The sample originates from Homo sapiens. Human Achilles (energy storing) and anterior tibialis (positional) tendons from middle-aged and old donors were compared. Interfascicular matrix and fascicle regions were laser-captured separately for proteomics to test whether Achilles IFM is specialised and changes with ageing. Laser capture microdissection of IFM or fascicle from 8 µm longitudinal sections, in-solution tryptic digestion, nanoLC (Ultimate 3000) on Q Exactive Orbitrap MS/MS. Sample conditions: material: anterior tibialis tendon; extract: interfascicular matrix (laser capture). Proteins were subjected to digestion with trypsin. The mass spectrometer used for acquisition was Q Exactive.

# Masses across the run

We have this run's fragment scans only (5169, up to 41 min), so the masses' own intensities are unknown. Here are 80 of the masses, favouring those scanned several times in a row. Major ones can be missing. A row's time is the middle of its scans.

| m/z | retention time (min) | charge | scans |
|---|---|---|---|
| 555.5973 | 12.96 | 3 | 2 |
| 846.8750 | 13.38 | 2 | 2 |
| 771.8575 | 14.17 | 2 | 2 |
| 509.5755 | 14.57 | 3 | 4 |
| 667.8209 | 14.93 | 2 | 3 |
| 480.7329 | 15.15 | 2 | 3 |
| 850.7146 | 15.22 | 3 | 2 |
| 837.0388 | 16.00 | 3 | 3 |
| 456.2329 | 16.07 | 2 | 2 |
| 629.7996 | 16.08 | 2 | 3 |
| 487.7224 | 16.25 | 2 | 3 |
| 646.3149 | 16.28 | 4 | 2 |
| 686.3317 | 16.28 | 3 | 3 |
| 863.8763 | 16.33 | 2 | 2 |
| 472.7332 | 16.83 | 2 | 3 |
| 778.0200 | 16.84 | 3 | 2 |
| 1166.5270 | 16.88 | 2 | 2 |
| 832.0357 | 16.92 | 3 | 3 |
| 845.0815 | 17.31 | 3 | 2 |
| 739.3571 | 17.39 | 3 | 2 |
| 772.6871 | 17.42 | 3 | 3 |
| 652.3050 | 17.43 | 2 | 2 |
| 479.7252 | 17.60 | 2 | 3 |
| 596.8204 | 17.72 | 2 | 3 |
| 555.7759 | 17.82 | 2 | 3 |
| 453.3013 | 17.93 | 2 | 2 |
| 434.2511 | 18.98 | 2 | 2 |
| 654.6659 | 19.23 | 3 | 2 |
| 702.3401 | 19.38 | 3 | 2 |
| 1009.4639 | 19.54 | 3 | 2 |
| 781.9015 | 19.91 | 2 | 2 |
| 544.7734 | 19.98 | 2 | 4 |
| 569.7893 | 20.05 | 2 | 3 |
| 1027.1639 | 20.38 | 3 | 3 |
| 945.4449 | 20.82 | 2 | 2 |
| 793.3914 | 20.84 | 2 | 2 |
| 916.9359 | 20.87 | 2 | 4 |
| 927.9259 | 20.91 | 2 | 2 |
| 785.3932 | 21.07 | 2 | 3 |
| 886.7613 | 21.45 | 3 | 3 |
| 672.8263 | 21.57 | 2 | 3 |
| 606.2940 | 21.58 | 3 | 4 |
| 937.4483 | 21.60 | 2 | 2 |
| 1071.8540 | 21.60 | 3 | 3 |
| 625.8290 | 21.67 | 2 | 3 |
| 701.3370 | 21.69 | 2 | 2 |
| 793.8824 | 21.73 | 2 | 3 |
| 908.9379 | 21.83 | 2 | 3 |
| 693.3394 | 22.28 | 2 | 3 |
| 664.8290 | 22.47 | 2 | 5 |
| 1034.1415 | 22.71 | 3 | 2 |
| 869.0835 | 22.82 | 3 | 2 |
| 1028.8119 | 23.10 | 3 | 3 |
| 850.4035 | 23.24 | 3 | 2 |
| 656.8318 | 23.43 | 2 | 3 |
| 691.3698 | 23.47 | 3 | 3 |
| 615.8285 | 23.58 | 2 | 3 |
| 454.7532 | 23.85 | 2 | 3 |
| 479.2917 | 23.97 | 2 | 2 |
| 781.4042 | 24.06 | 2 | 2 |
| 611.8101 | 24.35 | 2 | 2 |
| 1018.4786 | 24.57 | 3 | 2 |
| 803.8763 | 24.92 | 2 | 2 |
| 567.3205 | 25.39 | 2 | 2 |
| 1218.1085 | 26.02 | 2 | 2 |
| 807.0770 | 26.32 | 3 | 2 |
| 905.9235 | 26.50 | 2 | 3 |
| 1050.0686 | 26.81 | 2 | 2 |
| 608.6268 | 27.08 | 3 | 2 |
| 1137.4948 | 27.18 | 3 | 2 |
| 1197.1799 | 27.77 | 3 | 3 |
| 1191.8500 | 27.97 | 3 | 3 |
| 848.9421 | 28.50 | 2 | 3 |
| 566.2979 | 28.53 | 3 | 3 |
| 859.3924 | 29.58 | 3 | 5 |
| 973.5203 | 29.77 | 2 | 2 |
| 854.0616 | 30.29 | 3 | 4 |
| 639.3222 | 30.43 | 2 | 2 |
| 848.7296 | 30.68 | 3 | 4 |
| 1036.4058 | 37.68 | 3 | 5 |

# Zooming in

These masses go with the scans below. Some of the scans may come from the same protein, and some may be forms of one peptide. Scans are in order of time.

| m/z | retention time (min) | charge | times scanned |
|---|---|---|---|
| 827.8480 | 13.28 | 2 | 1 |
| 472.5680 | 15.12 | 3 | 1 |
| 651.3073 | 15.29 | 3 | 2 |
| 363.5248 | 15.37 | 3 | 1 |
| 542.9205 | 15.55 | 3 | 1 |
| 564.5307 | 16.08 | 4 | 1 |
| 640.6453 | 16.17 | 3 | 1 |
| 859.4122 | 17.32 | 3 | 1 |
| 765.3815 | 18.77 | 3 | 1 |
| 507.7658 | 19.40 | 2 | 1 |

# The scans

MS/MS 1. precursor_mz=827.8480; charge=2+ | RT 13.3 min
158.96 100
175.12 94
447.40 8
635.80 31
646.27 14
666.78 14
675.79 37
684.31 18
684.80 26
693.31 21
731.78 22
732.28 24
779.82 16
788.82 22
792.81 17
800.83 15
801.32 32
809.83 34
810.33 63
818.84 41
Ranking: no peptide assigned

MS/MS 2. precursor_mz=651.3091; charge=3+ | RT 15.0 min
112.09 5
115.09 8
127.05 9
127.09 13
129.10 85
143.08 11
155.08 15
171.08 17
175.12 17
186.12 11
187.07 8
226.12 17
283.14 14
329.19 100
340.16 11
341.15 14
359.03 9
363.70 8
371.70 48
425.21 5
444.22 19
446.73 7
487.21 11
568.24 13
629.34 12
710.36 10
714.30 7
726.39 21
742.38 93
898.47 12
Ranking:
* GDKGEP(+15.99)GGPGADGVP(+15.99)GKDGPR	0.35
Protein: Collagen alpha-1(III) chain (COL3A1, P02461), if the peptide is right
Interpreted peaks:
- 175.12: y1 +R
- 329.19: y3 +GP
- 444.22: y4 +D
- 629.34: y6 +GK
- 742.38: y7 +P(+15.99)
- 371.70: y7++
- 898.47: y9 +GV
- 487.21: b5
- 714.30: b8 +P(+15.99)GG
- 283.14: b3-H2O
- 340.16: b4-H2O
- 341.15: b4-NH3
- 171.08: b4-NH3++
- 127.09: int(GP-CO)
- 155.08: int(GP)
- 186.12: int(KG)
- 187.07: int(GE)
- 226.12: int(PGA)
- 112.09: imm. R-NH3

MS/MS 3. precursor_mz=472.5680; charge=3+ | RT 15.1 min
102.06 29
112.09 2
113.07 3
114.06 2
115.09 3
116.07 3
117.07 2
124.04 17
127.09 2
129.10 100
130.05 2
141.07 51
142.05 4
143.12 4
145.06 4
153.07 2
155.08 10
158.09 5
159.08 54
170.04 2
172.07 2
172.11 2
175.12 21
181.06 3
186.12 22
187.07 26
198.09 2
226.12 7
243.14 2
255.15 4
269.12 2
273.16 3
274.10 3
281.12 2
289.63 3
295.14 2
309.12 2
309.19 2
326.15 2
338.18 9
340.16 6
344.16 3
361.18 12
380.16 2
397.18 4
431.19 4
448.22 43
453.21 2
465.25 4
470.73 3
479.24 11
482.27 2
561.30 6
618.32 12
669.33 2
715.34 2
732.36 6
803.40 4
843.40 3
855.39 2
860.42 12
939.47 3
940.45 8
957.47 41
Ranking:
* GESGKPGANGLSGER	0.99
Protein: Collagen alpha-1(III) chain (COL3A1, P02461)
Interpreted peaks:
- 175.12: y1 +R
- 361.18: y3 +GE
- 448.22: y4 +S
- 561.30: y5 +L
- 618.32: y6 +G
- 732.36: y7 +N
- 803.40: y8 +A
- 860.42: y9 +G
- 957.47: y10 +P
- 479.24: y10++
- 187.07: b2 +GE
- 274.10: b3 +S
- 855.39: b10
- 158.09: y1-NH3
- 344.16: y3-NH3
- 431.19: y4-NH3
- 715.34: y7-NH3
- 843.40: y9-NH3
- 939.47: y10-H2O
- 940.45: y10-NH3
- 470.73: y10-NH3++
- 159.08: a2
- 117.07: int(SG-CO)
- 127.09: int(PG-CO)
- 145.06: int(SG)
- 155.08: int(PG)
- 172.07: int(NG)
- 186.12: int(GK)
- 226.12: int(PGA)
- 255.15: int(SGK-H2O)
- 273.16: int(SGK)
- 340.16: int(PGAN)
- 397.18: int(PGANG)
- 102.06: imm. E
- 112.09: imm. R-NH3

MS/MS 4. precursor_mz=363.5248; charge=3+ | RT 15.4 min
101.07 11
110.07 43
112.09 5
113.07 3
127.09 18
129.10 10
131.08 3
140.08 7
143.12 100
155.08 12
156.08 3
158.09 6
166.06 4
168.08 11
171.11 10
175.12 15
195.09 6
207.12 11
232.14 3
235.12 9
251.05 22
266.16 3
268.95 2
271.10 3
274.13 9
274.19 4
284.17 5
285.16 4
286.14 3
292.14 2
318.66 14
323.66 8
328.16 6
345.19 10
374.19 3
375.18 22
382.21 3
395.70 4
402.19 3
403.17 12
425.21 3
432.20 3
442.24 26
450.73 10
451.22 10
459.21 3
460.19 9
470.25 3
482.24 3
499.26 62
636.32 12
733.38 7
Ranking:
* GLQGPHGPP(+15.99)GR	0.75
Protein: Collagen alpha-3(V) chain (COL5A3, P25940), if the peptide is right
Interpreted peaks:
- 175.12: y1 +R
- 232.14: y2 +G
- 345.19: y3 +P(+15.99)
- 442.24: y4 +P
- 499.26: y5 +G
- 636.32: y6 +H
- 318.66: y6++
- 733.38: y7 +P
- 395.70: y8++ +G
- 171.11: b2 +GL
- 158.09: y1-NH3
- 328.16: y3-NH3
- 425.21: y4-NH3
- 482.24: y5-NH3
- 451.22: y9-NH3++
- 143.12: a2
- 127.09: int(GP-CO)
- 155.08: int(GP)
- 195.09: int(HG)
- 207.12: int(PH-CO)
- 235.12: int(PH)
- 292.14: int(GPH)
- 101.07: imm. Q
- 110.07: imm. H
- 112.09: imm. R-NH3

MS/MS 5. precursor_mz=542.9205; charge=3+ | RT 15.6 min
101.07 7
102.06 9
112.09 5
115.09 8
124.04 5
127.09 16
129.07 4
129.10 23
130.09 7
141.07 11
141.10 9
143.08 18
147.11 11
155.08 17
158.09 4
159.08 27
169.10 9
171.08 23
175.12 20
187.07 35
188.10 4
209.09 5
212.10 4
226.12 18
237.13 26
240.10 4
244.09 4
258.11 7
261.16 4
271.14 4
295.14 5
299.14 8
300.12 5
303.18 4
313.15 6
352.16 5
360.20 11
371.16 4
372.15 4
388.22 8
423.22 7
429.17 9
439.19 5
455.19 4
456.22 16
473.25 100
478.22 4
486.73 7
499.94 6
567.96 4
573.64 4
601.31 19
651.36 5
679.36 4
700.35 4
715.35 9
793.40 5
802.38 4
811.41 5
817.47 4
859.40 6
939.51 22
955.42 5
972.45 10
Ranking:
* GEVGPAGSP(+15.99)GSNGAP(+15.99)GQR	0.90
Protein: Collagen alpha-1(III) chain (COL3A1, P02461)
Interpreted peaks:
- 175.12: y1 +R
- 303.18: y2 +Q
- 360.20: y3 +G
- 473.25: y4 +P(+15.99)
- 237.13: y4++
- 601.31: y6 +GA
- 715.35: y7 +N
- 802.38: y8 +S
- 859.40: y9 +G
- 972.45: y10 +P(+15.99)
- 486.73: y10++
- 187.07: b2 +GE
- 158.09: y1-NH3
- 456.22: y4-NH3
- 955.42: y10-NH3
- 478.22: y10-NH3++
- 159.08: a2
- 127.09: int(GP-CO)
- 129.07: int(AG)
- 141.10: int(PA-CO)
- 143.08: int(P(+15.99)G-CO)
- 155.08: int(GP)
- 169.10: int(PA)
- 171.08: int(P(+15.99)G)
- 226.12: int(GPA)
- 240.10: int(GSP(+15.99)-H2O)
- 258.11: int(GSP(+15.99))
- 299.14: int(P(+15.99)GQ)
- 313.15: int(PAGS)
- 372.15: int(P(+15.99)GSN)
- 429.17: int(P(+15.99)GSNG)
- 101.07: imm. Q
- 102.06: imm. E
- 112.09: imm. R-NH3

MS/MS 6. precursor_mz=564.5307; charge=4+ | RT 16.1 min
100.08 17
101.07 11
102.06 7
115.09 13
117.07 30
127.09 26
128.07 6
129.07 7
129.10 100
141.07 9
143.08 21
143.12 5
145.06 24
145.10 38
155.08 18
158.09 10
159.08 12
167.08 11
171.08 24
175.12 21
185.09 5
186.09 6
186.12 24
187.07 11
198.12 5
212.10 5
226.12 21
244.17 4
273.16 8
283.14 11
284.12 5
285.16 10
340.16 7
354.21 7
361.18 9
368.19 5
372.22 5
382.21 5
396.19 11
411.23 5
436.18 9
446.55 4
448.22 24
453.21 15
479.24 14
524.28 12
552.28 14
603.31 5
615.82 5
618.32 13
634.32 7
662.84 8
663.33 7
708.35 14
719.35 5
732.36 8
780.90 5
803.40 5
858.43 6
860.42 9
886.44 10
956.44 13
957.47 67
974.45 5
Ranking:
* GSP(+15.99)GP(+15.99)QGVKGESGKPGANGLSGER	0.30
Protein: Collagen alpha-1(III) chain (COL3A1, P02461), if the peptide is right
Interpreted peaks:
- 175.12: y1 +R
- 361.18: y3 +GE
- 448.22: y4 +S
- 618.32: y6 +GL
- 732.36: y7 +N
- 803.40: y8 +A
- 860.42: y9 +G
- 957.47: y10 +P
- 479.24: y10++
- 708.35: y15++
- 145.06: b2 +GS
- 603.31: b20+++
- 158.09: y1-NH3
- 117.07: a2
- 226.12: int(PGA)
- 273.16: int(SGK)
- 284.12: int(P(+15.99)GP(+15.99))
- 285.16: int(QGV)
- 340.16: int(PGAN)
- 354.21: int(KPGA)
- 101.07: imm. Q
- 102.06: imm. E

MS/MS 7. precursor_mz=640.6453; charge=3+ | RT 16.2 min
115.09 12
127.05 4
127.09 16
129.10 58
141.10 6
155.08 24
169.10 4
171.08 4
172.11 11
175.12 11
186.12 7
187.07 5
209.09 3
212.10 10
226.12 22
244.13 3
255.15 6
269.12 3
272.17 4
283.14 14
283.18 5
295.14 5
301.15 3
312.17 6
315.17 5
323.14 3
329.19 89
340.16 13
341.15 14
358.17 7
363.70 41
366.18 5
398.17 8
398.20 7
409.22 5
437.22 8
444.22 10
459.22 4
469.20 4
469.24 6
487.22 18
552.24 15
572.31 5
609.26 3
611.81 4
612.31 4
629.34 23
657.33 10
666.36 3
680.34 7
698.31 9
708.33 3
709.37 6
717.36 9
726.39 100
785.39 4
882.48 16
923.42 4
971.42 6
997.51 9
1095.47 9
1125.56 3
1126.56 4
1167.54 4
Ranking:
* GDKGEPGGPGADGVPGKDGPR	0.99
Protein: Collagen alpha-1(III) chain (COL3A1, P02461)
Interpreted peaks:
- 175.12: y1 +R
- 272.17: y2 +P
- 329.19: y3 +G
- 444.22: y4 +D
- 572.31: y5 +K
- 629.34: y6 +G
- 315.17: y6++
- 726.39: y7 +P
- 363.70: y7++
- 882.48: y9 +GV
- 997.51: y10 +D
- 1125.56: y12 +GA
- 611.81: y13++ +P
- 717.36: y16++ +PGG
- 301.15: b3 +GDK
- 358.17: b4 +G
- 487.22: b5 +E
- 698.31: b8 +PGG
- 923.42: b11 +PGA
- 1095.47: b13 +DG
- 255.15: y2-NH3
- 312.17: y3-NH3
- 612.31: y6-NH3
- 709.37: y7-NH3
- 283.14: b3-H2O
- 340.16: b4-H2O
- 341.15: b4-NH3
- 171.08: b4-NH3++
- 469.20: b5-H2O
- 459.22: a5
- 127.09: int(PG-CO)
- 155.08: int(PG)
- 186.12: int(KG)
- 187.07: int(GE)
- 212.10: int(PGG)
- 226.12: int(PGA)
- 244.13: int(DK)
- 269.12: int(GGPG)
- 283.18: int(PGK)
- 366.18: int(PGGPG)
- 398.17: int(PGADG)
- 398.20: int(PGKD)
- 437.22: int(PGGPGA)
- 1126.56: y12 13C

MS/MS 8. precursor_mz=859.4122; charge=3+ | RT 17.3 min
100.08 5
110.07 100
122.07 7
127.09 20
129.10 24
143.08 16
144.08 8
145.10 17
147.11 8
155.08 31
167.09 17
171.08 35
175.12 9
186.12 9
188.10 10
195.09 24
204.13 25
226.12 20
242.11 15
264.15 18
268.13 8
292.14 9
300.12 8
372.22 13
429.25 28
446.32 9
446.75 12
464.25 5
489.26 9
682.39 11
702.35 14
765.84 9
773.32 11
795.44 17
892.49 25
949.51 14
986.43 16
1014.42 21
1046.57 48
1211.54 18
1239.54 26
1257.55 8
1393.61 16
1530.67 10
Ranking:
* GDRGENGSP(+15.99)GAPGAPGHPGPP(+15.99)GPVGPAGK	0.35
Protein: Collagen alpha-1(III) chain (COL3A1, P02461), if the peptide is right
Interpreted peaks:
- 147.11: y1 +K
- 204.13: y2 +G
- 372.22: y4 +PA
- 429.25: y5 +G
- 682.39: y8 +GPV
- 795.44: y9 +P(+15.99)
- 892.49: y10 +P
- 446.75: y10++
- 949.51: y11 +G
- 1046.57: y12 +P
- 773.32: b8
- 1014.42: b11 +P(+15.99)GA
- 1239.54: b14 +PGA
- 1393.61: b16 +PG
- 1530.67: b17 +H
- 765.84: b17++
- 129.10: y1-H2O
- 186.12: y2-H2O
- 986.43: a11
- 1211.54: a14
- 127.09: int(PG-CO)
- 143.08: int(P(+15.99)G-CO)
- 155.08: int(PG)
- 167.09: int(GH-CO)
- 171.08: int(P(+15.99)G)
- 195.09: int(GH)
- 226.12: int(GAP)
- 242.11: int(P(+15.99)GA)
- 268.13: int(GPP(+15.99))
- 292.14: int(PGH)
- 464.25: int(PP(+15.99)GPV)
- 110.07: imm. H

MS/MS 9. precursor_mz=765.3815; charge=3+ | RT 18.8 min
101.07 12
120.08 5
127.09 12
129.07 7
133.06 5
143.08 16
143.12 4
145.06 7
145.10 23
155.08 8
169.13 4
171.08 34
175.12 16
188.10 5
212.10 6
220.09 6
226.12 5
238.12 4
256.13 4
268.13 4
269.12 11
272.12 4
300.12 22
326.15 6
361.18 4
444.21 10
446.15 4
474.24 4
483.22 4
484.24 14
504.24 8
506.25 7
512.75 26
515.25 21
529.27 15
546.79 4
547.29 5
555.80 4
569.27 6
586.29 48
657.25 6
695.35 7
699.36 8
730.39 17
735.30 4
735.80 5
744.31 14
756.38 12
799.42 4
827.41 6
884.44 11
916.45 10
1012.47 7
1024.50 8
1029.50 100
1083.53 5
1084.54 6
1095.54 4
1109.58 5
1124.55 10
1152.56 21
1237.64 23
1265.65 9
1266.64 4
Ranking: unidentified

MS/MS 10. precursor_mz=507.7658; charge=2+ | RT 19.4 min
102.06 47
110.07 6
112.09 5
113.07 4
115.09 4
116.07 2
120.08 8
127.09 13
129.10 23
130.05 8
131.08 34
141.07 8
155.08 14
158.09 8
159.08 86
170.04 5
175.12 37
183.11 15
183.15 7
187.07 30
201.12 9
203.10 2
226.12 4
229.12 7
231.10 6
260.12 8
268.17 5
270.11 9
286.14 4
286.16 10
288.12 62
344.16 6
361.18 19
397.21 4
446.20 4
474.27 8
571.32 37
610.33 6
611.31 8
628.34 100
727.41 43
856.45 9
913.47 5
Ranking:
* TGEVGPLGER	0.99
Protein: Collagen alpha-3(V) chain (COL5A3, P25940)
Interpreted peaks:
- 175.12: y1 +R
- 361.18: y3 +GE
- 474.27: y4 +L
- 571.32: y5 +P
- 286.16: y5++
- 628.34: y6 +G
- 727.41: y7 +V
- 856.45: y8 +E
- 913.47: y9 +G
- 159.08: b2 +TG
- 288.12: b3 +E
- 158.09: y1-NH3
- 344.16: y3-NH3
- 610.33: y6-H2O
- 611.31: y6-NH3
- 141.07: b2-H2O
- 270.11: b3-H2O
- 131.08: a2
- 260.12: a3
- 127.09: int(GP-CO)
- 155.08: int(GP)
- 187.07: int(GE)
- 201.12: int(EV-CO)
- 229.12: int(EV)
- 268.17: int(GPL)
- 286.14: int(GEV)
- 397.21: int(PLGE)
- 102.06: imm. E
- 112.09: imm. R-NH3

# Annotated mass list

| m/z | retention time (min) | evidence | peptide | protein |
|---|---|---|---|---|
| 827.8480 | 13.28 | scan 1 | not assigned | - |
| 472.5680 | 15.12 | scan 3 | GESGKPGANGLSGER | COL3A1 |
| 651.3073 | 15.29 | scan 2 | GDKGEP(+15.99)GGPGADGVP(+15.99)GKDGPR (only a guess) | COL3A1, if the peptide is right |
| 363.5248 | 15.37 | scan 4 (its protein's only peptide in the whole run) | GLQGPHGPP(+15.99)GR (uncertain) | COL5A3, if the peptide is right (rests on one peptide) |
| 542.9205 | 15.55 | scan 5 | GEVGPAGSP(+15.99)GSNGAP(+15.99)GQR | COL3A1 |
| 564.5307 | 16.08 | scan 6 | GSP(+15.99)GP(+15.99)QGVKGESGKPGANGLSGER (only a guess) | COL3A1, if the peptide is right |
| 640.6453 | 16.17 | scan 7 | GDKGEPGGPGADGVPGKDGPR | COL3A1 |
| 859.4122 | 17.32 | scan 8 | GDRGENGSP(+15.99)GAPGAPGHPGPP(+15.99)GPVGPAGK (only a guess) | COL3A1, if the peptide is right |
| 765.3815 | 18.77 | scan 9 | not assigned | - |
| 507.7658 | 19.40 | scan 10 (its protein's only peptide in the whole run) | TGEVGPLGER | COL5A3 (rests on one peptide) |

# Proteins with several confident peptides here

- Scans 3, 5 and 7: 3 peptides of Collagen alpha-1(III) chain (COL3A1, P02461). These scans cover residues 351-368, 741-761 and 978-992 of its 1466 residues. Scans 2, 6 and 8 may belong here too.